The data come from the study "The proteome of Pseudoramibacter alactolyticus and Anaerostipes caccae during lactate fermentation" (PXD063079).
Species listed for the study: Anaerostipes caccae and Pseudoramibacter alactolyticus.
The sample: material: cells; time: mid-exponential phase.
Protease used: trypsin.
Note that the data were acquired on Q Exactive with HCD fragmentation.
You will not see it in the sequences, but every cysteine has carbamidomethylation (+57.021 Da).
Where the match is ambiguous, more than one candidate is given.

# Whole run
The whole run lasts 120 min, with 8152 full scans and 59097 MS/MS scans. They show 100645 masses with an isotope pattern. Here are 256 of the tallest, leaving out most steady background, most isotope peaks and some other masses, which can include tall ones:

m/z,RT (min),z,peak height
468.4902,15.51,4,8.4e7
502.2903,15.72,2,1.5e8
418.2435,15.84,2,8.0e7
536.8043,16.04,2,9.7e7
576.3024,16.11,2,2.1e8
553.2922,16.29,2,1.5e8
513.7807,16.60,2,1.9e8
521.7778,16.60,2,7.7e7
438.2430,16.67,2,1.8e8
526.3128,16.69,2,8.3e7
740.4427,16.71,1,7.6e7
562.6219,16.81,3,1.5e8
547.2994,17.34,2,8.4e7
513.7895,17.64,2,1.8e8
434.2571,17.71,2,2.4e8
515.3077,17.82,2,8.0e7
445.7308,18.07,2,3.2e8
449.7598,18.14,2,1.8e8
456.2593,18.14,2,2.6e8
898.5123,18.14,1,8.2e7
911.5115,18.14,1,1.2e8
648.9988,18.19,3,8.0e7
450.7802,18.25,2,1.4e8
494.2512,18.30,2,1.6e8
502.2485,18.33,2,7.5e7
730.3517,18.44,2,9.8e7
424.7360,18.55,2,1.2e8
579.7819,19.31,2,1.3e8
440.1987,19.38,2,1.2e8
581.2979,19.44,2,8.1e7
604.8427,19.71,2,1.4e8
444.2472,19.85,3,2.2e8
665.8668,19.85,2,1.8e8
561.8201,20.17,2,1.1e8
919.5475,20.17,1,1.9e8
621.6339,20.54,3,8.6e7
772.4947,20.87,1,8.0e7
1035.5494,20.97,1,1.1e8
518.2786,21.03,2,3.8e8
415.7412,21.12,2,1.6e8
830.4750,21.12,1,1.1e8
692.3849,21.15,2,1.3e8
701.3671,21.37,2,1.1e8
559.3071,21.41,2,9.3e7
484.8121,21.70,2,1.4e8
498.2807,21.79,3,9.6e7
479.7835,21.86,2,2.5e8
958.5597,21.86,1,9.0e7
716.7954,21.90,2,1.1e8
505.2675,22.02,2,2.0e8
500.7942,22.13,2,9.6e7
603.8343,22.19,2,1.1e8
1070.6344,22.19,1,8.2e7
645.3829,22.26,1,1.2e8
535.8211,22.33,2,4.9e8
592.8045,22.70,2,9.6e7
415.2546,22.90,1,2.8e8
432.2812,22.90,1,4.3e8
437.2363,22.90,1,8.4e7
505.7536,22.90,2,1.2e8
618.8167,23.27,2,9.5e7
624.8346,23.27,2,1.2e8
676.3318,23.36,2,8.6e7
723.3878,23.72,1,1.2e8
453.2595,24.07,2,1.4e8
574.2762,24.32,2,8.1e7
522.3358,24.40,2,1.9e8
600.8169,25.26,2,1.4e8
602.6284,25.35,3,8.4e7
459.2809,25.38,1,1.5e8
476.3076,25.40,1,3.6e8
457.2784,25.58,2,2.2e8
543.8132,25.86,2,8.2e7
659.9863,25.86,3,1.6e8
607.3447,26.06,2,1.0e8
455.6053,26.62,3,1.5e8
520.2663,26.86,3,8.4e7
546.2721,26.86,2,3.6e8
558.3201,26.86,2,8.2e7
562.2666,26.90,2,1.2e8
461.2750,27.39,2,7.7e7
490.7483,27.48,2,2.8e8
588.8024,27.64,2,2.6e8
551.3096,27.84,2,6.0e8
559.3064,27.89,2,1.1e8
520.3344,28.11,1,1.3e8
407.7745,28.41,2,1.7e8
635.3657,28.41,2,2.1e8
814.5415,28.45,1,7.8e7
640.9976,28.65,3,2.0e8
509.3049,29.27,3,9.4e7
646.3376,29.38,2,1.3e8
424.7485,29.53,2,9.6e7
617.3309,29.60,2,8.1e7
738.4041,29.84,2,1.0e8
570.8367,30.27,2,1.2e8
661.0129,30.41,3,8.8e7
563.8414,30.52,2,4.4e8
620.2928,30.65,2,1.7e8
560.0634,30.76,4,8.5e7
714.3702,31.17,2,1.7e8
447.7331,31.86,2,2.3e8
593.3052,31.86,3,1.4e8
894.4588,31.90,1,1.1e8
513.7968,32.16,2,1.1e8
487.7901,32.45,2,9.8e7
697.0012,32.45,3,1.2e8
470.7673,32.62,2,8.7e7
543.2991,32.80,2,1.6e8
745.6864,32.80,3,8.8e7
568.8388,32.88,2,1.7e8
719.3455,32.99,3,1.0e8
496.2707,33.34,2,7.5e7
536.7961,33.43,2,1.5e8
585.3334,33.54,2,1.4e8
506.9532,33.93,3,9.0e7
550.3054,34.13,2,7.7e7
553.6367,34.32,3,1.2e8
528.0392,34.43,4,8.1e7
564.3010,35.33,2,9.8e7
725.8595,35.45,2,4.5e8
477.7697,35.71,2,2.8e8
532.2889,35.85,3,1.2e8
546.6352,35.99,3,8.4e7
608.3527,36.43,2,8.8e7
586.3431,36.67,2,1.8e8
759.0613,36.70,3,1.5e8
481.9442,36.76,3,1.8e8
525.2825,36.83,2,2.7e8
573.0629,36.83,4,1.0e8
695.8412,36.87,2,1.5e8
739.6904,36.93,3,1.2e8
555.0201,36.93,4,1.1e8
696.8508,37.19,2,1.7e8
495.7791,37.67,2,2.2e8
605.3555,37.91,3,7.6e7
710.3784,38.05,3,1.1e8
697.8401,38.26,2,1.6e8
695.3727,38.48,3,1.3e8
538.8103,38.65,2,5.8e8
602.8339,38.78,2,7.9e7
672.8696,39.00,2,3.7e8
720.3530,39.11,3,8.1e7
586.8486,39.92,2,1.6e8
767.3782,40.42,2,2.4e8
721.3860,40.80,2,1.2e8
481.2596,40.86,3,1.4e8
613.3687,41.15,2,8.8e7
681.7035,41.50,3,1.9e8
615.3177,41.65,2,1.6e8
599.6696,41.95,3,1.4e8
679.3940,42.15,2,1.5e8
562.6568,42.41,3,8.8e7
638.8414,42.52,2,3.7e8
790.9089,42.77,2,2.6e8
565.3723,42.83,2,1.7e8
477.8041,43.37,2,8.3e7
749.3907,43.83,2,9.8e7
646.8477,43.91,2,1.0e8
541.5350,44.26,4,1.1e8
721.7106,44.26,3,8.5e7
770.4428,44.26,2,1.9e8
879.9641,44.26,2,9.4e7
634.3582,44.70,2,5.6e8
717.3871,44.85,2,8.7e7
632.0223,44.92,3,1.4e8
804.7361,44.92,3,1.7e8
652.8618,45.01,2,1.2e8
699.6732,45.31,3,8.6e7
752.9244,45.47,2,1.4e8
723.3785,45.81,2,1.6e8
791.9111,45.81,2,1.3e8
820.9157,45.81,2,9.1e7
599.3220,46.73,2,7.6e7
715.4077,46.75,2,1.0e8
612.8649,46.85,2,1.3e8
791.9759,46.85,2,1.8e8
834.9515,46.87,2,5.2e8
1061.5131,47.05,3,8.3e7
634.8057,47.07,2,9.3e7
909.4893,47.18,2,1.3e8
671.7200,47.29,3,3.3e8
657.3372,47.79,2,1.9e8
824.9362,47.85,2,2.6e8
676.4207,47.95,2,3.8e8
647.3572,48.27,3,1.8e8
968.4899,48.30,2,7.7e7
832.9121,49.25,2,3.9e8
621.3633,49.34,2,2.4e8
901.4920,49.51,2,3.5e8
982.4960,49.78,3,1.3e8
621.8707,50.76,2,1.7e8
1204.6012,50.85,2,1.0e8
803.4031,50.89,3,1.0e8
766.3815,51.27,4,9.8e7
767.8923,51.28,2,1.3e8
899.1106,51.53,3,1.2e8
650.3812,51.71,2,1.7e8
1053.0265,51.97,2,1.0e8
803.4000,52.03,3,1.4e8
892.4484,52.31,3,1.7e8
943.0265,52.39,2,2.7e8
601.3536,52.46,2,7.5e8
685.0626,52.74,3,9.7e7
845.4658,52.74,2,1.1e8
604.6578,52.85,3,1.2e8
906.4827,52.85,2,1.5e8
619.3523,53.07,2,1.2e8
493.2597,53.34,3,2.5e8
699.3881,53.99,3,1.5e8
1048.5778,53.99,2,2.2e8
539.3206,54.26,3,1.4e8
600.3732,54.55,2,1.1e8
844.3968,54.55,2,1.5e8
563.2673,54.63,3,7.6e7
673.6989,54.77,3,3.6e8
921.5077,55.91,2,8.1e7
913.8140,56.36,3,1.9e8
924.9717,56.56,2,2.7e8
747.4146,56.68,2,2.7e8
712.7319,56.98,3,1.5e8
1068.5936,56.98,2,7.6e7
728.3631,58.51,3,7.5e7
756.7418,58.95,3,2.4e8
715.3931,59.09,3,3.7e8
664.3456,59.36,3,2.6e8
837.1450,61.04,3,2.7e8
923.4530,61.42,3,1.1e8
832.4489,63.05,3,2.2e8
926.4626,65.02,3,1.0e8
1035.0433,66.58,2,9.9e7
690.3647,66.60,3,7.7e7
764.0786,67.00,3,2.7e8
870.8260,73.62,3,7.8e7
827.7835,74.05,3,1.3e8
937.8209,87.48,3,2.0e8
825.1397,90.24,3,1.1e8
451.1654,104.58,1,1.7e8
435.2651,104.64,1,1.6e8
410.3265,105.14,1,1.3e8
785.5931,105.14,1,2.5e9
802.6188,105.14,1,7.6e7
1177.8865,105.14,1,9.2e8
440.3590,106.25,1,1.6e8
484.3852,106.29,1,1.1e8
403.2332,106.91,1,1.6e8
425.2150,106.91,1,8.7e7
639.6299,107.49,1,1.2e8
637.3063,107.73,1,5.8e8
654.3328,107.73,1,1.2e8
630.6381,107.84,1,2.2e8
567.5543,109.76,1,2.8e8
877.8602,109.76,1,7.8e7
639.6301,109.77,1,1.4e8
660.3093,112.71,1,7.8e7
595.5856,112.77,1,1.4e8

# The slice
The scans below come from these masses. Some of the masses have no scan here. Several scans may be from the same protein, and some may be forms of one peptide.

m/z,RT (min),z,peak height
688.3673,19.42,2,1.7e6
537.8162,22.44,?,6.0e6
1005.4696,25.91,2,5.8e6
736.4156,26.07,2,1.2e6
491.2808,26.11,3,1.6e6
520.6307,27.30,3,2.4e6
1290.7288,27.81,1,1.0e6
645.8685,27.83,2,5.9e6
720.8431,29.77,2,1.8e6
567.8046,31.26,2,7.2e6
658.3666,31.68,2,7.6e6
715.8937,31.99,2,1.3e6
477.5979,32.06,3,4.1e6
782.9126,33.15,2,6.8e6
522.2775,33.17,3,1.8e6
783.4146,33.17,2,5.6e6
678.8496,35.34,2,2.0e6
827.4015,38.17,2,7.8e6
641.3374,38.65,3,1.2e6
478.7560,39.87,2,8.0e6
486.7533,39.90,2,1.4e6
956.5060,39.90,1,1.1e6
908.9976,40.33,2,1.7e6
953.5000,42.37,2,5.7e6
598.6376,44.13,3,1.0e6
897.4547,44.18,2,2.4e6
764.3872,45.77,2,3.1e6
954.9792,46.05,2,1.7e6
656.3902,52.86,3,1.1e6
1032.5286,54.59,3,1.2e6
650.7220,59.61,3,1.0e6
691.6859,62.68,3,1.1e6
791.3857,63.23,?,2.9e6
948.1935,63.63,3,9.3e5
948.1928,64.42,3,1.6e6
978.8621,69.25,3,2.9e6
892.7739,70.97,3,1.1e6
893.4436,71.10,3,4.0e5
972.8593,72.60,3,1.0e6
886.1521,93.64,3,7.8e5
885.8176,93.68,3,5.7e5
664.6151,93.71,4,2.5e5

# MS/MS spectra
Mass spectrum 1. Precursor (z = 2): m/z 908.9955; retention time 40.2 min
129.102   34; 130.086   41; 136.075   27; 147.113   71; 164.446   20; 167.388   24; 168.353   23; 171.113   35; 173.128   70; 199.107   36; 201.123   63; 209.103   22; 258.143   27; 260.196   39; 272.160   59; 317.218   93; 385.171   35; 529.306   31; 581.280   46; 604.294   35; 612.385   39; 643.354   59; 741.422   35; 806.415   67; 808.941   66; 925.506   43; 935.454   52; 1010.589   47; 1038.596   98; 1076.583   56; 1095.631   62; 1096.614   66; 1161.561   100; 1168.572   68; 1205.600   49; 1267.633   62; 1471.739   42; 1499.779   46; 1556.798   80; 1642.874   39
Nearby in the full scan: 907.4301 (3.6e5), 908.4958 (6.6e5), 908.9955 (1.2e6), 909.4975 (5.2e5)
Proposed sequence: TVAALREPSLGPCFGIK isolated at M+1
Chance of being right: 0.99
Protein: Formate--tetrahydrofolate ligase (fhs, B0MJ48, Anaerostipes caccae)
Matched peaks: 147.113 (y1+) | 260.196 (y2+) | 317.218 (y3+) | 201.123 (b2+) | 272.160 (b3+) | 612.385 (b6+) | 741.422 (b7+) | 925.506 (b9+) | 1038.596 (b10+) | 1095.631 (b11+) | 1499.779 (b14+) | 1556.798 (b15+) | 129.102 (y1-H2O+) | 130.086 (y1-NH3+) | 173.128 (a2+) | 171.113 (VA internal) | 258.143 (SLG internal)

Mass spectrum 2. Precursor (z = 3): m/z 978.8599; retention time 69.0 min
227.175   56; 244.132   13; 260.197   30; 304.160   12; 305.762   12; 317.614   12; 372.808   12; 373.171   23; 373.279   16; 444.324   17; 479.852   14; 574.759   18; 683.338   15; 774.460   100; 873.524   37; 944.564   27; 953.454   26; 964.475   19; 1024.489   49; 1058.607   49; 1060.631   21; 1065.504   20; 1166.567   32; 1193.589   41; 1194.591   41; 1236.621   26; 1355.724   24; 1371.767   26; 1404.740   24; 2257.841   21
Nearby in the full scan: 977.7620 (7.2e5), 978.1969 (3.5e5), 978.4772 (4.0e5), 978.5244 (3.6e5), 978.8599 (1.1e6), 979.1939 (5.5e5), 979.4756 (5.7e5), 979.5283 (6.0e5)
Proposed sequence: IIVAYNM(+15.99)DKEPVTAAELNAVGAMAALLK isolated at M+2
Chance of being right: 0.90
Protein: Formate--tetrahydrofolate ligase (fhs, B0MJ48, Anaerostipes caccae)
Matched peaks: 260.197 (y2+) | 373.279 (y3+) | 444.324 (y4+) | 774.460 (y8+) | 873.524 (y9+) | 944.564 (y10+) | 1058.607 (y11+) | 1371.767 (y14+) | 227.175 (b2+) | 1193.589 (b10+) | 1236.621 (b24-NH3++) | 373.171 (DKE internal) | 1194.591 (b10+ M+1)

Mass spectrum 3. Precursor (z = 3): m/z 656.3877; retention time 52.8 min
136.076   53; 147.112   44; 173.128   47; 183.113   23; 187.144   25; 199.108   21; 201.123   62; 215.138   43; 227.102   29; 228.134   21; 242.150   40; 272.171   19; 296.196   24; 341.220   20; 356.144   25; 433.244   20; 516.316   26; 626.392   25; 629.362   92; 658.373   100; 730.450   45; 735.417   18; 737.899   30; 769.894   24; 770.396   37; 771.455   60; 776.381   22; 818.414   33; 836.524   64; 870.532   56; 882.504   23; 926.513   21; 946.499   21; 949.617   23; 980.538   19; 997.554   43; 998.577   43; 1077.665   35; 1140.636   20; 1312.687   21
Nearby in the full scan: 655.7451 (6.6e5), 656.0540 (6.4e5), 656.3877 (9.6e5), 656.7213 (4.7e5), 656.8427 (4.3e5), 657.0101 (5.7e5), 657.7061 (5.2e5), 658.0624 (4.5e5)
Proposed sequence: KIGIDVPILAGIM(+15.99)PVTNAK isolated at M+1
Chance of being right: 0.90
Protein: Methylenetetrahydrofolate reductase (metF, B0MEJ6, Anaerostipes caccae)
Matched peaks: 147.112 (y1+) | 433.244 (y4+) | 629.362 (y6+) | 946.499 (y9+) | 626.392 (b6+) | 836.524 (b8+) | 949.617 (b9+) | 1077.665 (b11+) | 201.123 (y2-NH3+) | 882.504 (y9-CH4SO+) | 242.150 (LAG internal)

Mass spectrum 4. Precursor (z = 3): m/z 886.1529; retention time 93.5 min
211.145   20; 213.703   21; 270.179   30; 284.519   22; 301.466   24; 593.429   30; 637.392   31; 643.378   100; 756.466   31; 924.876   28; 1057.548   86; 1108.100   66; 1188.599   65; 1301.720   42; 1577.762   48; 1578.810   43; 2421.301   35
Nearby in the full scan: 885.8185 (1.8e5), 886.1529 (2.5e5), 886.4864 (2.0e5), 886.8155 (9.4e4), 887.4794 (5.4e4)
Proposed sequence: VGIATPIIAEIFEIMGDEIPEAAKK isolated at M+1
Chance of being right: 0.90
Protein: 3-dehydroquinate synthase (ANACAC_03837, B0MJM5, Anaerostipes caccae)
Matched peaks: 643.378 (y6+) | 756.466 (y7+) | 1057.548 (y10+) | 1188.599 (y11+) | 1577.762 (y14+) | 270.179 (b3+) | 211.145 (PI internal) | 637.392 (PIIAEI internal)

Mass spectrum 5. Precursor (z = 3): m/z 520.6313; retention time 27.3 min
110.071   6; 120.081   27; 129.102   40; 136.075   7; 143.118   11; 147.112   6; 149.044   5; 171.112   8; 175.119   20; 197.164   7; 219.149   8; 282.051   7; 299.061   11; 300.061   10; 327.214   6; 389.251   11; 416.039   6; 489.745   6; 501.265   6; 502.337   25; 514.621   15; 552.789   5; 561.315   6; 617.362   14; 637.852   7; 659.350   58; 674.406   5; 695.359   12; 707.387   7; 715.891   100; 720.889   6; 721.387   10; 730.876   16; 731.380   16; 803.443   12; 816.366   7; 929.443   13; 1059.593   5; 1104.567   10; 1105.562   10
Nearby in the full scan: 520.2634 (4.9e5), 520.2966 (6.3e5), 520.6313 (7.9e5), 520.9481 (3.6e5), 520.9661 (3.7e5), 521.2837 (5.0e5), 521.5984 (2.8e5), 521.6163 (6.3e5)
Proposed sequence: KLGRPENFDITIR isolated at M+1
Chance of being right: 0.99
Protein: Formate--tetrahydrofolate ligase (fhs, B0MJ48, Anaerostipes caccae)
Matched peaks: 175.119 (y1+) | 389.251 (y3+) | 502.337 (y4+) | 617.362 (y5+) | 1104.567 (y9+) | 552.789 (y9++) | 659.350 (y11++) | 715.891 (y12++) | 514.621 (precursor-NH3+++) | 143.118 (LG-CO internal) | 171.112 (LG internal) | 327.214 (LGR internal) | 120.081 (F immonium) | 1105.562 (y9+ M+1)

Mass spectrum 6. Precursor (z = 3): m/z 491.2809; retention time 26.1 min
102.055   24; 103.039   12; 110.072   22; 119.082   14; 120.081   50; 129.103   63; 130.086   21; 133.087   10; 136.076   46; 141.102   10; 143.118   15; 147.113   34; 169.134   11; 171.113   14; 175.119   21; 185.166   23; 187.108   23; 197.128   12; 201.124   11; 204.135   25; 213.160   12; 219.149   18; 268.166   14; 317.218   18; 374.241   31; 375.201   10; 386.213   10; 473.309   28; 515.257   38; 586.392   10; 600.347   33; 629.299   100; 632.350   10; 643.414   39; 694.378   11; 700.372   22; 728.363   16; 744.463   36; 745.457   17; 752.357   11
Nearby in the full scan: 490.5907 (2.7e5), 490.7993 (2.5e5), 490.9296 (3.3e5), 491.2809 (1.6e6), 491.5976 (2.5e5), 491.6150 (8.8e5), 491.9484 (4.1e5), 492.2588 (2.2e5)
Proposed sequence: RAGTENVTGIVGLGK
Chance of being right: 0.99
Protein: Cysteine desulfurase IscS (nifS, B0MA19, Anaerostipes caccae)
Matched peaks: 147.113 (y1+) | 204.135 (y2+) | 317.218 (y3+) | 374.241 (y4+) | 473.309 (y5+) | 586.392 (y6+) | 643.414 (y7+) | 744.463 (y8+) | 386.213 (b4+) | 515.257 (b5+) | 629.299 (b6+) | 728.363 (b7+) | 129.103 (y1-H2O+) | 130.086 (y1-NH3+) | 187.108 (y2-NH3+) | 700.372 (a7+) | 143.118 (GI-CO internal) | 171.113 (GI internal) | 185.166 (IV-CO internal) | 201.124 (VT internal) | 213.160 (IV internal) | 102.055 (E immonium)

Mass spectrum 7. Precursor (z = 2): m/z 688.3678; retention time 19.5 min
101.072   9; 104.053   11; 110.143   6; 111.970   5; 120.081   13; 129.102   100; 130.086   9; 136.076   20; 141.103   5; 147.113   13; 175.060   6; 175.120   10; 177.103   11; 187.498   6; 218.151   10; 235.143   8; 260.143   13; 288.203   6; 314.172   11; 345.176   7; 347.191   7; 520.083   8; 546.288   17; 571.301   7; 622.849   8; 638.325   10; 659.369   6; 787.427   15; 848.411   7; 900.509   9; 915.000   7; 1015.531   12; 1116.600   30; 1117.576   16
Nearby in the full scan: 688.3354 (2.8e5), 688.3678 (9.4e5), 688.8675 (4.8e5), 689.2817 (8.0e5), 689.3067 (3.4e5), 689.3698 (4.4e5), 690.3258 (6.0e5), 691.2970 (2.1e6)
Proposed sequence: MKTDIQIAQEAK
Chance of being right: 0.99
Protein: Formate--tetrahydrofolate ligase (fhs, B0MJ48, Anaerostipes caccae)
Matched peaks: 147.113 (y1+) | 218.151 (y2+) | 347.191 (y3+) | 546.288 (y5+) | 659.369 (y6+) | 787.427 (y7+) | 900.509 (y8+) | 1015.531 (y9+) | 1116.600 (y10+) | 622.849 (y11++) | 260.143 (b2+) | 129.102 (y1-H2O+) | 130.086 (y1-NH3+) | 571.301 (b5-H2O+) | 345.176 (KTD internal) | 101.072 (Q immonium) | 104.053 (M immonium)

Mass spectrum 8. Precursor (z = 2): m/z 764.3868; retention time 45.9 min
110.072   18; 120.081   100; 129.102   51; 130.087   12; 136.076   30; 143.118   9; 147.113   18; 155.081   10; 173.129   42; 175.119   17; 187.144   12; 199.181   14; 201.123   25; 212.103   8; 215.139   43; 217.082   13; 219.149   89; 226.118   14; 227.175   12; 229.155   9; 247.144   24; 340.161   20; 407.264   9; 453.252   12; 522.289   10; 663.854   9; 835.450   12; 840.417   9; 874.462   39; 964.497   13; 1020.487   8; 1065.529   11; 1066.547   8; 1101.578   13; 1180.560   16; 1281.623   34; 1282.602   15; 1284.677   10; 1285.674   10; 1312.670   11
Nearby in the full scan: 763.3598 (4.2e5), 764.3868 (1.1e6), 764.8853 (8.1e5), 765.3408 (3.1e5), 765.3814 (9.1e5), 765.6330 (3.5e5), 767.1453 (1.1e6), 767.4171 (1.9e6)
Proposed sequence: FVTDTEAELDFIK
Chance of being right: 0.99
Protein: Formate--tetrahydrofolate ligase (fhs, B0MJ48, Anaerostipes caccae)
Matched peaks: 147.113 (y1+) | 407.264 (y3+) | 522.289 (y4+) | 835.450 (y7+) | 964.497 (y8+) | 1065.529 (y9+) | 1180.560 (y10+) | 1281.623 (y11+) | 247.144 (b2+) | 129.102 (y1-H2O+) | 130.087 (y1-NH3+) | 219.149 (a2+) | 173.129 (VT-CO internal) | 201.123 (VT internal) | 217.082 (TD internal) | 120.081 (F immonium)

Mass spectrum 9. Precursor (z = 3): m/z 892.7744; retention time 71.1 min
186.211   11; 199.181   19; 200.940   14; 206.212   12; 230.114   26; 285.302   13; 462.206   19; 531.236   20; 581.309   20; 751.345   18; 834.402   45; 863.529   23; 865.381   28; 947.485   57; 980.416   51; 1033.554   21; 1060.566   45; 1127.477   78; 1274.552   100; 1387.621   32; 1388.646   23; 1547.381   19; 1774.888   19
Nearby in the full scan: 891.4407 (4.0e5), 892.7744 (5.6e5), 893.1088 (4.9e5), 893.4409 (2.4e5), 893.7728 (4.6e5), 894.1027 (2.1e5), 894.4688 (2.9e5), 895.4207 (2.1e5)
Proposed sequence: KVDAGAEYLITQIFFDNSYYYR
Chance of being right: 0.90
Protein: Methylenetetrahydrofolate reductase (metF, B0MEJ6, Anaerostipes caccae)
Matched peaks: 751.345 (y5+) | 865.381 (y6+) | 980.416 (y7+) | 1127.477 (y8+) | 1274.552 (y9+) | 1387.621 (y10+) | 834.402 (b8+) | 947.485 (b9+) | 1060.566 (b10+) | 581.309 (b11++) | 230.114 (TQ internal)

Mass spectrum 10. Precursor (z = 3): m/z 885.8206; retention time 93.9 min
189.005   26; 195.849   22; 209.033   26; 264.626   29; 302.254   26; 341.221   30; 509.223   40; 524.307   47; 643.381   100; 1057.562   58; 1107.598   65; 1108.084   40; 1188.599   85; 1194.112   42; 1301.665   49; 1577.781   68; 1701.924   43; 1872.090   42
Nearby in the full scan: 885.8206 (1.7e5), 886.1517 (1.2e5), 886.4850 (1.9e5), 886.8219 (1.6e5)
Proposed sequence: VGIATPIIAEIFEIMGDEIPEAAKK
Chance of being right: 0.90
Protein: 3-dehydroquinate synthase (ANACAC_03837, B0MJM5, Anaerostipes caccae)
Matched peaks: 643.381 (y6+) | 1057.562 (y10+) | 1188.599 (y11+) | 1577.781 (y14+) | 1107.598 (y20++) | 341.221 (b4+) | 524.307 (PIIAE internal)

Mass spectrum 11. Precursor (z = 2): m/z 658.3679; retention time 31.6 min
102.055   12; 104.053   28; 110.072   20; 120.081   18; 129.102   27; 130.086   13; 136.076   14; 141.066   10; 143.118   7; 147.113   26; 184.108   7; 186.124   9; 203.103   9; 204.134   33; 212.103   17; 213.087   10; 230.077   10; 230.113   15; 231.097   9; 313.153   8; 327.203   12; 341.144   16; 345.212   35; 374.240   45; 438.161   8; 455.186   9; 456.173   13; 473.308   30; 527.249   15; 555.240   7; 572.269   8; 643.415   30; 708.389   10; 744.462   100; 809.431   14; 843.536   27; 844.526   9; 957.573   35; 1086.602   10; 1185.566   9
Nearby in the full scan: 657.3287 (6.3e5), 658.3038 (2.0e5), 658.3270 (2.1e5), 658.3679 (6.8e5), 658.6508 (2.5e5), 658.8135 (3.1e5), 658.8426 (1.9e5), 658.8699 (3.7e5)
Against scan 6, the neutral mass is about 156.10 Da lighter. The peaks in common include scan 6's y1+, y2+, y4+, y5+, y7+ and y8+. Shifted by that mass: scan 6's b4+ to 230.113 (b3+ here), b7+ to 572.269 (b6+ here).
Proposed sequence: AGTENVTGIVGLGK
Chance of being right: 0.99
Protein: Cysteine desulfurase IscS (nifS, B0MA19, Anaerostipes caccae)
Matched peaks: 147.113 (y1+) | 204.134 (y2+) | 374.240 (y4+) | 473.308 (y5+) | 643.415 (y7+) | 744.462 (y8+) | 843.536 (y9+) | 957.573 (y10+) | 230.113 (b3+) | 572.269 (b6+) | 129.102 (y1-H2O+) | 130.086 (y1-NH3+) | 186.124 (y2-H2O+) | 212.103 (b3-H2O+) | 341.144 (b4-H2O+) | 455.186 (b5-H2O+) | 456.173 (b5-NH3+) | 555.240 (b6-NH3+) | 203.103 (TE-CO internal) | 213.087 (TE-H2O internal) | 231.097 (TE internal) | 327.203 (GIVG internal) | 102.055 (E immonium)

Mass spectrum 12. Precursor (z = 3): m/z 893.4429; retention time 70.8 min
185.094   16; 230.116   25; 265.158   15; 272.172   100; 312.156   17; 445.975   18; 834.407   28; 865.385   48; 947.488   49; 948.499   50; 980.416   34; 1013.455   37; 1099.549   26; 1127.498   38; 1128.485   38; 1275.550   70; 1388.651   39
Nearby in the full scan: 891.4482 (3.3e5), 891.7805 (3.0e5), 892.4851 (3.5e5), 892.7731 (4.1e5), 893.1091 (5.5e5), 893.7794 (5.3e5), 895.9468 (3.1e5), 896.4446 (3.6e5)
Proposed sequence: KVDAGAEYLITQIFFDNSYYYR isolated at M+2
Chance of being right: 0.60
Protein: Methylenetetrahydrofolate reductase (metF, B0MEJ6, Anaerostipes caccae), if the peptide is right
Matched peaks: 865.385 (y6+) | 980.416 (y7+) | 1127.498 (y8+) | 834.407 (b8+) | 947.488 (b9+) | 948.499 (b9+ M+1)

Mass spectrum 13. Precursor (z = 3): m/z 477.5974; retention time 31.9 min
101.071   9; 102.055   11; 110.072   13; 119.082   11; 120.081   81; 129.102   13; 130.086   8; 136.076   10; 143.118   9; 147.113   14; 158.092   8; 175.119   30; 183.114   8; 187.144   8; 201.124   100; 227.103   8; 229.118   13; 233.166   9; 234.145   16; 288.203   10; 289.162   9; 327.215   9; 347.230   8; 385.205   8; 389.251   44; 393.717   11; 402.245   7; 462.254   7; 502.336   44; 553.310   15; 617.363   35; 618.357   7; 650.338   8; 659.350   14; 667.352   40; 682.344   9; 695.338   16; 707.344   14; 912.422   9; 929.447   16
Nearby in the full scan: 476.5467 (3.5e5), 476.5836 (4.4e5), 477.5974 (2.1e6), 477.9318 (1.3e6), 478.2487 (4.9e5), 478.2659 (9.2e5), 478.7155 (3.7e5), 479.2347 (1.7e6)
Proposed sequence: LGRPENFDITIR
Chance of being right: 0.99
Protein: Formate--tetrahydrofolate ligase (fhs, B0MJ48, Anaerostipes caccae)
Matched peaks: 175.119 (y1+) | 288.203 (y2+) | 389.251 (y3+) | 502.336 (y4+) | 617.363 (y5+) | 659.350 (y11++) | 327.215 (b3+) | 553.310 (b5+) | 667.352 (b6+) | 929.447 (b8+) | 158.092 (y1-NH3+) | 912.422 (b8-NH3+) | 143.118 (a2+) | 201.124 (DI-CO internal) | 227.103 (PE internal) | 229.118 (DI internal) | 102.055 (E immonium) | 120.081 (F immonium)

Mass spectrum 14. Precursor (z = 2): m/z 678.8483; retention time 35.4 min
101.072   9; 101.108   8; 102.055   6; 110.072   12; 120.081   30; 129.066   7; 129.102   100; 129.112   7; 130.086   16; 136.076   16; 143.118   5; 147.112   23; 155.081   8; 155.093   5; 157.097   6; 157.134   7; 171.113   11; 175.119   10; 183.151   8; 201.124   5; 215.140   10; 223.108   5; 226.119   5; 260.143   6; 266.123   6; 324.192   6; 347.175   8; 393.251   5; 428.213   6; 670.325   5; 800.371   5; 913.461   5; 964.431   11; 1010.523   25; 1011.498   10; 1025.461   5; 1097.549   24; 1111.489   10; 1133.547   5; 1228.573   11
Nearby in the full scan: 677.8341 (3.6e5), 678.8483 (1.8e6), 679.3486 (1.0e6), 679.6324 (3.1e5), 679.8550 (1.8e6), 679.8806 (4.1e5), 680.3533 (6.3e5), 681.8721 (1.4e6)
Proposed sequence: KMSPLYEDFVK
Chance of being right: 0.99
Protein: Cysteine desulfurase IscS (nifS, B0MA19, Anaerostipes caccae)
Matched peaks: 147.112 (y1+) | 393.251 (y3+) | 800.371 (y6+) | 913.461 (y7+) | 1010.523 (y8+) | 1097.549 (y9+) | 1228.573 (y10+) | 260.143 (b2+) | 347.175 (b3+) | 964.431 (b8+) | 129.102 (y1-H2O+) | 130.086 (y1-NH3+) | 101.108 (a1+) | 670.325 (precursor-NH3++) | 102.055 (E immonium) | 120.081 (F immonium) | 136.076 (Y immonium)

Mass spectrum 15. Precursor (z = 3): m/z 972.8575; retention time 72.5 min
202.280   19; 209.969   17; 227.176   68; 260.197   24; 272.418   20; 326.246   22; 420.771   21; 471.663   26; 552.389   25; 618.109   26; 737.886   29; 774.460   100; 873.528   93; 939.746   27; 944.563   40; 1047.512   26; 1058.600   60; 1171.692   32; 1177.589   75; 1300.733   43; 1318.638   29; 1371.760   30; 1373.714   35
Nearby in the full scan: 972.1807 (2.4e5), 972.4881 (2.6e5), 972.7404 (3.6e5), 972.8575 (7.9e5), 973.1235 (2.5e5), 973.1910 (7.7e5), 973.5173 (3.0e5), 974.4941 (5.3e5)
Proposed sequence: IIVAYNMDKEPVTAAELNAVGAMAALLK
Chance of being right: 0.90
Protein: Formate--tetrahydrofolate ligase (fhs, B0MJ48, Anaerostipes caccae)
Matched peaks: 260.197 (y2+) | 774.460 (y8+) | 873.528 (y9+) | 944.563 (y10+) | 1058.600 (y11+) | 1171.692 (y12+) | 1300.733 (y13+) | 1371.760 (y14+) | 227.176 (b2+) | 326.246 (b3+) | 1177.589 (b10+) | 1373.714 (b12+) | 737.886 (b13++)

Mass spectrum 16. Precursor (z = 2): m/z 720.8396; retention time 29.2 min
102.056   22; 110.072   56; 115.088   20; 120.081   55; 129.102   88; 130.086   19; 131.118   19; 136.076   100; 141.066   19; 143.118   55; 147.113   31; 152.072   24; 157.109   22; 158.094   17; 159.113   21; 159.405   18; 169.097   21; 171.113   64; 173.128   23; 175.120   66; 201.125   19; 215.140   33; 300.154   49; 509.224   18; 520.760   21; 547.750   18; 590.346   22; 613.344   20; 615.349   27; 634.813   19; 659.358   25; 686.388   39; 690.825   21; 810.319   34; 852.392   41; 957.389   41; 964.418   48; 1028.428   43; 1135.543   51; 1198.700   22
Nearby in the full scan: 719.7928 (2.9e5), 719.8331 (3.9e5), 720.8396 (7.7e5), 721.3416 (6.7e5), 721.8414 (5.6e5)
Proposed sequence: AVEIAFETM(+15.99)EER
Chance of being right: 0.99
Protein: Cysteine desulfurase IscS (nifS, B0MA19, Anaerostipes caccae)
Matched peaks: 175.120 (y1+) | 810.319 (y6+) | 957.389 (y7+) | 1028.428 (y8+) | 171.113 (b2+) | 300.154 (b3+) | 157.109 (y1-H2O+) | 158.094 (y1-NH3+) | 613.344 (b6-H2O+) | 143.118 (a2+) | 102.056 (E immonium) | 120.081 (F immonium)

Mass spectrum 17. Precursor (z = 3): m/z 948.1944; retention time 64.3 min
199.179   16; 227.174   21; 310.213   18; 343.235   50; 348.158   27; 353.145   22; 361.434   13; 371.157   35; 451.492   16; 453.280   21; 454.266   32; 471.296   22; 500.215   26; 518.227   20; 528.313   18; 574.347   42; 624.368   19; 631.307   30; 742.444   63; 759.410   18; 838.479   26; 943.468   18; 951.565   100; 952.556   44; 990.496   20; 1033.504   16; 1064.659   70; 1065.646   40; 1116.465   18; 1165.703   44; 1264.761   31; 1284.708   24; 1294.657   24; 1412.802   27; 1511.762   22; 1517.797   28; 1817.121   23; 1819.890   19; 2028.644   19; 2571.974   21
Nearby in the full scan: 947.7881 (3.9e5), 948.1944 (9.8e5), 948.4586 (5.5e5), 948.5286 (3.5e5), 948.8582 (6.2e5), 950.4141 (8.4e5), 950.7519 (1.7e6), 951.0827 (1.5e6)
Proposed sequence: AAIRPDTILITVM(+15.99)FANNEIGTIQPVK isolated at M+1
Chance of being right: 0.85
Protein: Cysteine desulfurase IscS (nifS, B0MA19, Anaerostipes caccae)
Matched peaks: 343.235 (y3+) | 471.296 (y4+) | 742.444 (y7+) | 838.479 (b8+) | 951.565 (b9+) | 1064.659 (b10+) | 1165.703 (b11+) | 1264.761 (b12+) | 453.280 (y4-H2O+) | 454.266 (y4-NH3+) | 1284.708 (y23-H2O++) | 574.347 (b11-H2O++) | 624.368 (b12-NH3++) | 199.179 (IL-CO internal) | 227.174 (IL internal) | 348.158 (TVM(+15.99) internal)

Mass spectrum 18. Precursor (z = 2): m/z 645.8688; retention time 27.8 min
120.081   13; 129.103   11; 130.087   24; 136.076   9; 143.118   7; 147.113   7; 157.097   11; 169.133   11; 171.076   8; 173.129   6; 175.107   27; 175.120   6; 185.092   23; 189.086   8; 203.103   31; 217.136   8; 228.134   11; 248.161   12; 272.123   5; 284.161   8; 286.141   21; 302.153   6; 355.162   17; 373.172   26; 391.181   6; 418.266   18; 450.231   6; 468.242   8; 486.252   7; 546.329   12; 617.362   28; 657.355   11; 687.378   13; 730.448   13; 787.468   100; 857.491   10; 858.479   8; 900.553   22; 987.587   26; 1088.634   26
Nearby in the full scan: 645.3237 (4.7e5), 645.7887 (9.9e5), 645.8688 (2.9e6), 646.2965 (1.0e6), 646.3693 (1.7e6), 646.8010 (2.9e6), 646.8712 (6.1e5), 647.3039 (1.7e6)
Proposed sequence: TTTSIGLAQGLTK
Chance of being right: 0.99
Protein: Formate--tetrahydrofolate ligase (fhs, B0MJ48, Anaerostipes caccae)
Matched peaks: 147.113 (y1+) | 248.161 (y2+) | 418.266 (y4+) | 546.329 (y5+) | 617.362 (y6+) | 730.448 (y7+) | 787.468 (y8+) | 900.553 (y9+) | 987.587 (y10+) | 1088.634 (y11+) | 203.103 (b2+) | 391.181 (b4+) | 129.103 (y1-H2O+) | 130.087 (y1-NH3+) | 185.092 (b2-H2O+) | 286.141 (b3-H2O+) | 373.172 (b4-H2O+) | 486.252 (b5-H2O+) | 175.107 (a2+) | 171.076 (TS-H2O internal) | 189.086 (TS internal)

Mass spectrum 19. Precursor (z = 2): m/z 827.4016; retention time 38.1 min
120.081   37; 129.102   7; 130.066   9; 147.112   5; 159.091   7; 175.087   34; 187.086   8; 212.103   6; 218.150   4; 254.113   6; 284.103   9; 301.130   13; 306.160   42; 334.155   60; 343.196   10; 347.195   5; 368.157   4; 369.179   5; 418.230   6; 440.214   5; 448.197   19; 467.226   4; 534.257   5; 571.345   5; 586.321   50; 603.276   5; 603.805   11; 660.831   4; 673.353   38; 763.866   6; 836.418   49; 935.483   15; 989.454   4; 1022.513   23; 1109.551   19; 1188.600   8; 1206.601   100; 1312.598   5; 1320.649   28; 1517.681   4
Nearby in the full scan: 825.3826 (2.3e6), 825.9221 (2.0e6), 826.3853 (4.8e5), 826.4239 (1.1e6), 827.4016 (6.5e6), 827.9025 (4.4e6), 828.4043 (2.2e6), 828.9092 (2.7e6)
Proposed sequence: FWNPSSVYSPAAEAK
Chance of being right: 0.99
Protein: Cysteine desulfurase IscS (nifS, B0MA19, Anaerostipes caccae)
Matched peaks: 147.112 (y1+) | 218.150 (y2+) | 347.195 (y3+) | 418.230 (y4+) | 586.321 (y6+) | 673.353 (y7+) | 836.418 (y8+) | 935.483 (y9+) | 1022.513 (y10+) | 1109.551 (y11+) | 1206.601 (y12+) | 603.805 (y12++) | 1320.649 (y13+) | 660.831 (y13++) | 334.155 (b2+) | 448.197 (b3+) | 129.102 (y1-H2O+) | 1188.600 (y12-H2O+) | 306.160 (a2+) | 212.103 (NP internal) | 301.130 (WN internal) | 369.179 (PAAE internal) | 440.214 (PAAEA internal) | 534.257 (PSSVY internal) | 120.081 (F immonium) | 159.091 (W immonium)

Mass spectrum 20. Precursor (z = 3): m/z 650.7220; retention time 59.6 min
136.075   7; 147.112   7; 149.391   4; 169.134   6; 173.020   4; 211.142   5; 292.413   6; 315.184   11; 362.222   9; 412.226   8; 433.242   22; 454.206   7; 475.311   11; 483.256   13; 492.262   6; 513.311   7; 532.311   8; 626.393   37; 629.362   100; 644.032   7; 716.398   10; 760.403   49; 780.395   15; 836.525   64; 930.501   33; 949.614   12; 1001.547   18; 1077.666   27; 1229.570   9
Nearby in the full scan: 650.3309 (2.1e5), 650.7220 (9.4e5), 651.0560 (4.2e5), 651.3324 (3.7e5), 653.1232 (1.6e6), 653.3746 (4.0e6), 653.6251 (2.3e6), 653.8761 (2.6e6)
Proposed sequence: KIGIDVPILAGIMPVTNAK
Chance of being right: 0.99
Protein: Methylenetetrahydrofolate reductase (metF, B0MEJ6, Anaerostipes caccae)
Matched peaks: 147.112 (y1+) | 433.242 (y4+) | 532.311 (y5+) | 629.362 (y6+) | 315.184 (y6++) | 760.403 (y7+) | 930.501 (y9+) | 1001.547 (y10+) | 626.393 (b6+) | 362.222 (b7++) | 836.525 (b8+) | 949.614 (b9+) | 475.311 (b9++) | 1077.666 (b11+) | 492.262 (y10-H2O++) | 211.142 (PI internal) | 483.256 (PVTNA internal)

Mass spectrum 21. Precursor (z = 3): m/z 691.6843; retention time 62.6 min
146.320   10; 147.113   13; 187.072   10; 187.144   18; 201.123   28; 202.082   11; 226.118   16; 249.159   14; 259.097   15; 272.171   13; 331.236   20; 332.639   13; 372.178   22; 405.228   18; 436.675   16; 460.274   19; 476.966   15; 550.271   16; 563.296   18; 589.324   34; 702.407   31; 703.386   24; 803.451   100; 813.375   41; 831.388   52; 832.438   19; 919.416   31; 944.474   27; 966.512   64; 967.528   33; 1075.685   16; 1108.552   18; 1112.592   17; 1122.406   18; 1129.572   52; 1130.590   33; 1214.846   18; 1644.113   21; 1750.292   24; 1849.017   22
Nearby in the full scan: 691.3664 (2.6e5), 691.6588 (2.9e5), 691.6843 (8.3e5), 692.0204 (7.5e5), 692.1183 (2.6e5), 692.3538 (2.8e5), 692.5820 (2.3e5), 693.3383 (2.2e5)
Proposed sequence: NKEGDISSIYYTIEELAK
Chance of being right: 0.99
Protein: Methylenetetrahydrofolate reductase (metF, B0MEJ6, Anaerostipes caccae)
Matched peaks: 147.113 (y1+) | 331.236 (y3+) | 460.274 (y4+) | 589.324 (y5+) | 702.407 (y6+) | 803.451 (y7+) | 966.512 (y8+) | 1129.572 (y9+) | 831.388 (b8+) | 944.474 (b9+) | 201.123 (y2-NH3+) | 226.118 (b2-NH3+) | 813.375 (b8-H2O+) | 187.072 (EG internal) | 372.178 (IEE internal)

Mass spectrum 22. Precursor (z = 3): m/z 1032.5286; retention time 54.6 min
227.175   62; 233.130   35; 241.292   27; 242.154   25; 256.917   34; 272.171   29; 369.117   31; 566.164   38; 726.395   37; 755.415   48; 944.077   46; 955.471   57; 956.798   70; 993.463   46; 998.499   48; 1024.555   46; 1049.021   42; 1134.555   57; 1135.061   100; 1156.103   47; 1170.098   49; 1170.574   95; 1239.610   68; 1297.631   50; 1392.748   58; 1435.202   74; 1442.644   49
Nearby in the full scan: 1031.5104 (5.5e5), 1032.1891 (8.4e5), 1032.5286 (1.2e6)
Proposed sequence: IIYLDHAATTPARPEVVEAMMPYFTEK isolated at M+2
Chance of being right: 0.60
Protein: Cysteine desulfurase IscS (nifS, B0MA19, Anaerostipes caccae), if the peptide is right
Matched peaks: 1134.555 (y20++) | 1170.098 (y21++) | 227.175 (b2+) | 755.415 (b6+) | 1024.555 (b19++) | 1135.061 (y20++ M+1)

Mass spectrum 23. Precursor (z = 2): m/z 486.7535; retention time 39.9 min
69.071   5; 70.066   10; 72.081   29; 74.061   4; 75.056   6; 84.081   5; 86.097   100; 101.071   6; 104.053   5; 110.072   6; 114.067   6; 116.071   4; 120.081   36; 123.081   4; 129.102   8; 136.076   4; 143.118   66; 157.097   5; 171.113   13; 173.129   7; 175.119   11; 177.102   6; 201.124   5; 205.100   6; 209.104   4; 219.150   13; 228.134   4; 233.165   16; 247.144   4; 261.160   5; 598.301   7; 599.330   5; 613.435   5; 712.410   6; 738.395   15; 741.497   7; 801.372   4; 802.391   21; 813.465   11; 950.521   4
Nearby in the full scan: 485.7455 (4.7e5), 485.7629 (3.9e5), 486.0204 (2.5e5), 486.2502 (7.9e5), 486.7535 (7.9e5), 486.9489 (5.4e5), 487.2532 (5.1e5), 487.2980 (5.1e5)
Proposed sequence: GIGFM(+15.99)YIR
Chance of being right: 0.99
Protein: Cysteine desulfurase IscS (nifS, B0MA19, Anaerostipes caccae)
Matched peaks: 175.119 (y1+) | 598.301 (y4+) | 802.391 (y6+) | 171.113 (b2+) | 228.134 (b3+) | 738.395 (y6-CH4SO+) | 143.118 (a2+) | 86.097 (L/I immonium) | 104.053 (M immonium) | 120.081 (F immonium) | 136.076 (Y immonium)

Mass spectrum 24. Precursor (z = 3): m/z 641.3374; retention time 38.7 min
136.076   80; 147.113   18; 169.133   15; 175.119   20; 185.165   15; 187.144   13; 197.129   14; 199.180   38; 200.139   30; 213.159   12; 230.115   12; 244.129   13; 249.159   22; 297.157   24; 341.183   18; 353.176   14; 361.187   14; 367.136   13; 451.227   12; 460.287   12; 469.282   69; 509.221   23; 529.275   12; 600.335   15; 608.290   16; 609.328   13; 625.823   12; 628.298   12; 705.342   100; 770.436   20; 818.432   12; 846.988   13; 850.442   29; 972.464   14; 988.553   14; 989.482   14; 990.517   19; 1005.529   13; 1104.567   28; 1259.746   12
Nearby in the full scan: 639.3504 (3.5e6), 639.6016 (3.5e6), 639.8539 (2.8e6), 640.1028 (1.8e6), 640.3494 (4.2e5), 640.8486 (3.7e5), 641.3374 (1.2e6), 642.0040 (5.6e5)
Proposed sequence: KQLTELGYGNLPVCMAK
Chance of being right: 0.99
Protein: Formate--tetrahydrofolate ligase (fhs, B0MJ48, Anaerostipes caccae)
Matched peaks: 147.113 (y1+) | 509.221 (y4+) | 608.290 (y5+) | 705.342 (y6+) | 353.176 (y6++) | 818.432 (y7+) | 989.482 (y9+) | 600.335 (b5+) | 770.436 (b7+) | 990.517 (b9+) | 1104.567 (b10+) | 609.328 (b11++) | 200.139 (y2-H2O+) | 972.464 (y9-NH3+) | 169.133 (PV-CO internal) | 197.129 (PV internal) | 136.076 (Y immonium)

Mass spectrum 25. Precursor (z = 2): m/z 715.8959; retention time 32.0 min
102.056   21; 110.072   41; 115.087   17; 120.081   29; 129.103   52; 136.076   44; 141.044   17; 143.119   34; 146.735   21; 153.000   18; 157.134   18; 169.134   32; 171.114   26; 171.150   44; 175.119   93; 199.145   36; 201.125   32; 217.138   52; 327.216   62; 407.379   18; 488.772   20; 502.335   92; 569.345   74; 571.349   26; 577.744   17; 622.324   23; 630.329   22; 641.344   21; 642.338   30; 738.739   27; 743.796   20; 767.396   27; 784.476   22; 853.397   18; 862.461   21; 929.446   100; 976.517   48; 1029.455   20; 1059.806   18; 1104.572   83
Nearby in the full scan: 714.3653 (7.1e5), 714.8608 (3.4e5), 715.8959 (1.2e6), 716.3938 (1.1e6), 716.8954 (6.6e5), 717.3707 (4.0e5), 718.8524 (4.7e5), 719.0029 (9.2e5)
The same neutral mass as scan 13, in a different charge state and at about the same time. The peaks in common include that scan's b3+, b8+, y1+ and y4+.
Proposed sequence: LGRPENFDITIR
Chance of being right: 0.90
Protein: Formate--tetrahydrofolate ligase (fhs, B0MJ48, Anaerostipes caccae)
Matched peaks: 175.119 (y1+) | 502.335 (y4+) | 1104.572 (y9+) | 171.114 (b2+) | 327.216 (b3+) | 929.446 (b8+) | 622.324 (y10-NH3++) | 143.119 (a2+) | 102.056 (E immonium) | 120.081 (F immonium)

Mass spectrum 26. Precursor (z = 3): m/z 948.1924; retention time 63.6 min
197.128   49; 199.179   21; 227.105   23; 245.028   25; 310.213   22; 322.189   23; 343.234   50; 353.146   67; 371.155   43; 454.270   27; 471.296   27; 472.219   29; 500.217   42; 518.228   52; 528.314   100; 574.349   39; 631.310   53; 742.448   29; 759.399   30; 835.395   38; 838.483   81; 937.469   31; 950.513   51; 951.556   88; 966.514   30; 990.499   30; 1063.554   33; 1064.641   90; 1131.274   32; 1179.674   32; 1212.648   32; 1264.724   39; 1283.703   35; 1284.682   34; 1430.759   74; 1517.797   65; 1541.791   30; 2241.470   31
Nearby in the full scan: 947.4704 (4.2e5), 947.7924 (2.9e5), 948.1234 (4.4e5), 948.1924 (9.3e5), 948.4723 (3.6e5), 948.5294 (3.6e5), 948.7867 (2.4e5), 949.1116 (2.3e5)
Proposed sequence: AAIRPDTILITVM(+15.99)FANNEIGTIQPVK isolated at M+1
Chance of being right: 0.90
Protein: Cysteine desulfurase IscS (nifS, B0MA19, Anaerostipes caccae)
Matched peaks: 343.234 (y3+) | 471.296 (y4+) | 742.448 (y7+) | 1212.648 (y11+) | 1283.703 (y12+) | 1430.759 (y13+) | 838.483 (b8+) | 951.556 (b9+) | 1064.641 (b10+) | 454.270 (y4-NH3+) | 1284.682 (y23-H2O++) | 574.349 (b11-H2O++)

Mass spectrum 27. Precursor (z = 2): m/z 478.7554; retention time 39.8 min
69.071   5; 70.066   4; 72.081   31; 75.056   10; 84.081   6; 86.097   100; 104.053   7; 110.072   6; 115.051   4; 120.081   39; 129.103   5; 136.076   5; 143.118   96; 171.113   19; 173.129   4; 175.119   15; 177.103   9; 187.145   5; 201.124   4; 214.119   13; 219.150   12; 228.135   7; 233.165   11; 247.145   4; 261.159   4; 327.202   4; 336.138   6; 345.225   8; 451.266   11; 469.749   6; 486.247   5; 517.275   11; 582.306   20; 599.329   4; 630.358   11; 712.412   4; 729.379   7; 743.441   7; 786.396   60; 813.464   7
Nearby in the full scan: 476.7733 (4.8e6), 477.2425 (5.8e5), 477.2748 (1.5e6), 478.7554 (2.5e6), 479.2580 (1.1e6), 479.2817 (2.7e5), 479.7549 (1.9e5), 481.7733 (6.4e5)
Against scan 23, the neutral mass is about 16.00 Da lighter. Recurring here: scan 23's b2+, b3+ and y1+. Moved by the same mass: scan 23's y4+ to 582.306, y6+ to 786.396.
Proposed sequence: GIGFMYIR
Chance of being right: 0.99
Protein: Cysteine desulfurase IscS (nifS, B0MA19, Anaerostipes caccae)
Matched peaks: 175.119 (y1+) | 451.266 (y3+) | 582.306 (y4+) | 729.379 (y5+) | 786.396 (y6+) | 171.113 (b2+) | 228.135 (b3+) | 143.118 (a2+) | 469.749 (precursor-H2O++) | 336.138 (GFM internal) | 86.097 (L/I immonium) | 104.053 (M immonium) | 120.081 (F immonium) | 136.076 (Y immonium)

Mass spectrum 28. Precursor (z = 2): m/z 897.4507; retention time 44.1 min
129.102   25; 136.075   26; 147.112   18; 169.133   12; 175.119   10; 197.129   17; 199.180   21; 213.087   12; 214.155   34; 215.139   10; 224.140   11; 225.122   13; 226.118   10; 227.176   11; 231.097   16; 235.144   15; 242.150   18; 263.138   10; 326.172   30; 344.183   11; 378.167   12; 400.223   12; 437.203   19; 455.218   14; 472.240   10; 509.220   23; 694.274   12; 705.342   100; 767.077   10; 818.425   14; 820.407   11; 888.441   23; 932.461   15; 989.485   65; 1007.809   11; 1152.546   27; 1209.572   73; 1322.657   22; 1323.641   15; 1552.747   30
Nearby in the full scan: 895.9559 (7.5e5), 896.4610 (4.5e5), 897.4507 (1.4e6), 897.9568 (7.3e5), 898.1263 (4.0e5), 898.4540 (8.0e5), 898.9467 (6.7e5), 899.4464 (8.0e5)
Compared with scan 24, this peptide measures about 128.10 Da lighter. Recurring here: that scan's y1+, y4+, y6+, y7+ and y9+. Shifted by that mass: that scan's b5+ to 472.240 (b4+ here).
Proposed sequence: QLTELGYGNLPVCMAK
Chance of being right: 0.99
Protein: Formate--tetrahydrofolate ligase (fhs, B0MJ48, Anaerostipes caccae)
Matched peaks: 147.112 (y1+) | 509.220 (y4+) | 705.342 (y6+) | 818.425 (y7+) | 932.461 (y8+) | 989.485 (y9+) | 1152.546 (y10+) | 1209.572 (y11+) | 1322.657 (y12+) | 1552.747 (y14+) | 242.150 (b2+) | 472.240 (b4+) | 129.102 (y1-H2O+) | 224.140 (b2-H2O+) | 225.122 (b2-NH3+) | 326.172 (b3-NH3+) | 214.155 (a2+) | 888.441 (precursor-H2O++) | 169.133 (PV-CO internal) | 197.129 (PV internal) | 213.087 (TE-H2O internal) | 215.139 (LT internal) | 231.097 (TE internal) | 344.183 (LTE internal) | 136.075 (Y immonium)

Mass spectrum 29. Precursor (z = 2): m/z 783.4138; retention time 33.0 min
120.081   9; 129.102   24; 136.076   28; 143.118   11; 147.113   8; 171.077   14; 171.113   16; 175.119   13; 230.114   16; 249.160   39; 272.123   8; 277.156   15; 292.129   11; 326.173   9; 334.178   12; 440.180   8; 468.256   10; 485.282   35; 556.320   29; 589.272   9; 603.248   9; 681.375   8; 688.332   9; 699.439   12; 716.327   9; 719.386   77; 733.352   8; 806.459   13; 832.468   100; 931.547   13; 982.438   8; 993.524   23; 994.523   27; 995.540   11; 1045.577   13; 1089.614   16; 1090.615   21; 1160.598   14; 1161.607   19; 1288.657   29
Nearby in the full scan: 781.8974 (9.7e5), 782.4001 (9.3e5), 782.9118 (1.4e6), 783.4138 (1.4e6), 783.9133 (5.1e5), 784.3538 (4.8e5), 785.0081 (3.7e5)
Proposed sequence: IYGADNVIYAPAAAR isolated at M+1
Chance of being right: 0.99
Protein: Formate--tetrahydrofolate ligase (fhs, B0MJ48, Anaerostipes caccae)
Matched peaks: 175.119 (y1+) | 485.282 (y5+) | 556.320 (y6+) | 719.386 (y7+) | 832.468 (y8+) | 931.547 (y9+) | 1045.577 (y10+) | 1160.598 (y11+) | 1288.657 (y13+) | 277.156 (b2+) | 334.178 (b3+) | 733.352 (b7+) | 468.256 (y5-NH3+) | 716.327 (b7-NH3+) | 249.160 (a2+) | 292.129 (YGA internal) | 136.076 (Y immonium) | 1161.607 (y11+ M+1)

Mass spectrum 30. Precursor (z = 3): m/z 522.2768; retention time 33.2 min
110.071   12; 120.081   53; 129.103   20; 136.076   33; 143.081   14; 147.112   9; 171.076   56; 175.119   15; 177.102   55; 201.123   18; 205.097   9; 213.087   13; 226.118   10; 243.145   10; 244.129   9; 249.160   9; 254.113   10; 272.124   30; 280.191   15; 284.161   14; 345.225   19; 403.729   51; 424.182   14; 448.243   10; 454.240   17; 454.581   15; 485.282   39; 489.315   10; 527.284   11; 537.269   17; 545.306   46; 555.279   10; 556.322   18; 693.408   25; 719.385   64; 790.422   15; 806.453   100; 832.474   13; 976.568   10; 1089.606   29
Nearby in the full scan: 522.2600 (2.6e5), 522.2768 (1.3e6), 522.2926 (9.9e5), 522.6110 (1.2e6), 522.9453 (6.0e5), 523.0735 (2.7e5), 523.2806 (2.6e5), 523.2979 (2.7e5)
Proposed sequence: IYGADNVIYAPAAAR
Chance of being right: 0.90
Protein: Formate--tetrahydrofolate ligase (fhs, B0MJ48, Anaerostipes caccae)
Matched peaks: 175.119 (y1+) | 485.282 (y5+) | 243.145 (y5++) | 556.322 (y6+) | 719.385 (y7+) | 832.474 (y8+) | 249.160 (a2+) | 136.076 (Y immonium)

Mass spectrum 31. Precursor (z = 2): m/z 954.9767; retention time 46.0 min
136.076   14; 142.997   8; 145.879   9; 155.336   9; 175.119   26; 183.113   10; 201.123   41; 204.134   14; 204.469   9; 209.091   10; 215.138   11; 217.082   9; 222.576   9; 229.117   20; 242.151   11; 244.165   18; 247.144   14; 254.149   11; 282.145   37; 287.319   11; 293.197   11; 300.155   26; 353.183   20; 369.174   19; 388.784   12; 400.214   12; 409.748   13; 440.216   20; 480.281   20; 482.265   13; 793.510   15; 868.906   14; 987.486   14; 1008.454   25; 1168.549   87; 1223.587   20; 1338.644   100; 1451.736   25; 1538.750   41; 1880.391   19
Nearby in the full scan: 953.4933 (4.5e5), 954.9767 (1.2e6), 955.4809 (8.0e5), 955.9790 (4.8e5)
Proposed sequence: EVAASLGISEDDLELYGK
Chance of being right: 0.90
Protein: Formate--tetrahydrofolate ligase (fhs, B0MJ48, Anaerostipes caccae)
Matched peaks: 204.134 (y2+) | 480.281 (y4+) | 1168.549 (y10+) | 1338.644 (y12+) | 1451.736 (y13+) | 1538.750 (y14+) | 229.117 (b2+) | 300.155 (b3+) | 282.145 (b3-H2O+) | 353.183 (b4-H2O+) | 440.216 (b5-H2O+) | 201.123 (a2+) | 217.082 (SE internal) | 242.151 (VAA internal) | 136.076 (Y immonium)

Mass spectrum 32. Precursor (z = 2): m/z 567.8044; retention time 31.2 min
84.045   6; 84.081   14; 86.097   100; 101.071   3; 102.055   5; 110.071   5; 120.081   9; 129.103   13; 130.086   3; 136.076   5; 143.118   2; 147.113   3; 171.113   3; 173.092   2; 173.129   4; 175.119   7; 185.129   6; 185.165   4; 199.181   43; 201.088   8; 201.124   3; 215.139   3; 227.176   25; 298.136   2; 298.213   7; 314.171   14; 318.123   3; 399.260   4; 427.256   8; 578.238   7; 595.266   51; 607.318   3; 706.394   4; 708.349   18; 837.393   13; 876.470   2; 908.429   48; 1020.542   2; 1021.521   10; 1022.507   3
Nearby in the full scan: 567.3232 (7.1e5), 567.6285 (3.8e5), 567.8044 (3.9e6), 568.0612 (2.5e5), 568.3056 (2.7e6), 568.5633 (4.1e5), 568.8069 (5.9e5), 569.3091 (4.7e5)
Proposed sequence: ILAEIPYCR
Chance of being right: 0.99
Protein: Cysteine desulfurase IscS (nifS, B0MA19, Anaerostipes caccae)
Matched peaks: 175.119 (y1+) | 595.266 (y4+) | 298.136 (y4++) | 708.349 (y5+) | 837.393 (y6+) | 908.429 (y7+) | 1021.521 (y8+) | 227.176 (b2+) | 298.213 (b3+) | 427.256 (b4+) | 318.123 (y2-NH3+) | 578.238 (y4-NH3+) | 199.181 (a2+) | 399.260 (a4+) | 173.092 (AE-CO internal) | 185.129 (LA internal) | 201.088 (AE internal) | 314.171 (LAE internal) | 84.045 (E-H2O immonium) | 86.097 (L/I immonium) | 102.055 (E immonium) | 136.076 (Y immonium)

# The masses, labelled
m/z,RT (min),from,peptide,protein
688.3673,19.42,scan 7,MKTDIQIAQEAK,fhs
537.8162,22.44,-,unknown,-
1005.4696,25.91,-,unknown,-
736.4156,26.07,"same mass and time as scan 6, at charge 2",RAGTENVTGIVGLGK,nifS
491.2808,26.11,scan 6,RAGTENVTGIVGLGK,nifS
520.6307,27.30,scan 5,KLGRPENFDITIR isolated at M+1,fhs
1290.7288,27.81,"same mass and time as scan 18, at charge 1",TTTSIGLAQGLTK,fhs
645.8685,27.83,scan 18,TTTSIGLAQGLTK,fhs
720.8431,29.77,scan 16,AVEIAFETM(+15.99)EER,nifS
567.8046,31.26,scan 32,ILAEIPYCR,nifS
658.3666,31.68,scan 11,AGTENVTGIVGLGK,nifS
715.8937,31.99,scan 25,LGRPENFDITIR,fhs
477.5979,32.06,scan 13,LGRPENFDITIR,fhs
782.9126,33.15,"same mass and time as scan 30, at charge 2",IYGADNVIYAPAAAR,fhs
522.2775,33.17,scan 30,IYGADNVIYAPAAAR,fhs
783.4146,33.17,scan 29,IYGADNVIYAPAAAR isolated at M+1,fhs
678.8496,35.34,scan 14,KMSPLYEDFVK,nifS
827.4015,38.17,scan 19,FWNPSSVYSPAAEAK,nifS
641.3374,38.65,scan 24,KQLTELGYGNLPVCMAK,fhs
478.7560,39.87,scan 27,GIGFMYIR,nifS
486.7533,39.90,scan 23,GIGFM(+15.99)YIR,nifS
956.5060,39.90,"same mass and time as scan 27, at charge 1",GIGFMYIR,nifS
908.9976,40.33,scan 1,TVAALREPSLGPCFGIK isolated at M+1,fhs
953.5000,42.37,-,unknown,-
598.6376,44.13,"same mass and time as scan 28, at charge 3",QLTELGYGNLPVCMAK,fhs
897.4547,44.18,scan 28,QLTELGYGNLPVCMAK,fhs
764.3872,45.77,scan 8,FVTDTEAELDFIK,fhs
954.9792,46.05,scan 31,EVAASLGISEDDLELYGK,fhs
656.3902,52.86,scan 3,KIGIDVPILAGIM(+15.99)PVTNAK isolated at M+1,metF
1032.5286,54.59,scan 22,IIYLDHAATTPARPEVVEAMMPYFTEK isolated at M+2 (uncertain),"nifS, if the peptide is right"
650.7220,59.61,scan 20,KIGIDVPILAGIMPVTNAK,metF
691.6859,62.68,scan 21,NKEGDISSIYYTIEELAK,metF
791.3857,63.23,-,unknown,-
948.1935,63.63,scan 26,AAIRPDTILITVM(+15.99)FANNEIGTIQPVK isolated at M+1,nifS
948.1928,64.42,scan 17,AAIRPDTILITVM(+15.99)FANNEIGTIQPVK isolated at M+1,nifS
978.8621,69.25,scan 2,IIVAYNM(+15.99)DKEPVTAAELNAVGAMAALLK isolated at M+2,fhs
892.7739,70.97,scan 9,KVDAGAEYLITQIFFDNSYYYR,metF
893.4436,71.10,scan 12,KVDAGAEYLITQIFFDNSYYYR isolated at M+2 (uncertain),"metF, if the peptide is right"
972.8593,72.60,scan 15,IIVAYNMDKEPVTAAELNAVGAMAALLK,fhs
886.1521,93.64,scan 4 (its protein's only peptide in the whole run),VGIATPIIAEIFEIMGDEIPEAAKK isolated at M+1,3-dehydroquinate synthase (B0MJM5) (rests on one peptide)
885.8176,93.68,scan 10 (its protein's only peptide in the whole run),VGIATPIIAEIFEIMGDEIPEAAKK,3-dehydroquinate synthase (B0MJM5) (rests on one peptide)
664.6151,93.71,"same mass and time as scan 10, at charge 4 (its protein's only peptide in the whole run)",VGIATPIIAEIFEIMGDEIPEAAKK,3-dehydroquinate synthase (B0MJM5) (rests on one peptide)

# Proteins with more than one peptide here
- Scans 1, 2, 5, 7, 8, 13, 15, 18, 24, 25, 28, 29, 30 and 31: 11 peptides of Formate--tetrahydrofolate ligase (fhs, B0MJ48, Anaerostipes caccae). These scans cover residues 1-12, 18-35, 72-84, 89-105, 222-249, 381-393, 456-470, 473-489 and 500-512 of its 557 residues.
- Scans 3, 9, 20 and 21: 3 peptides of Methylenetetrahydrofolate reductase (metF, B0MEJ6, Anaerostipes caccae). These scans cover residues 22-39, 170-191 and 198-216 of its 298 residues. Scan 12 may belong here too.
- Scans 6, 11, 14, 16, 17, 19, 23, 26, 27 and 32: 8 peptides of Cysteine desulfurase IscS (nifS, B0MA19, Anaerostipes caccae). These scans cover residues 31-45, 136-161, 209-216, 235-261, 276-284 and 380-390 of its 392 residues. Scan 22 may belong here too.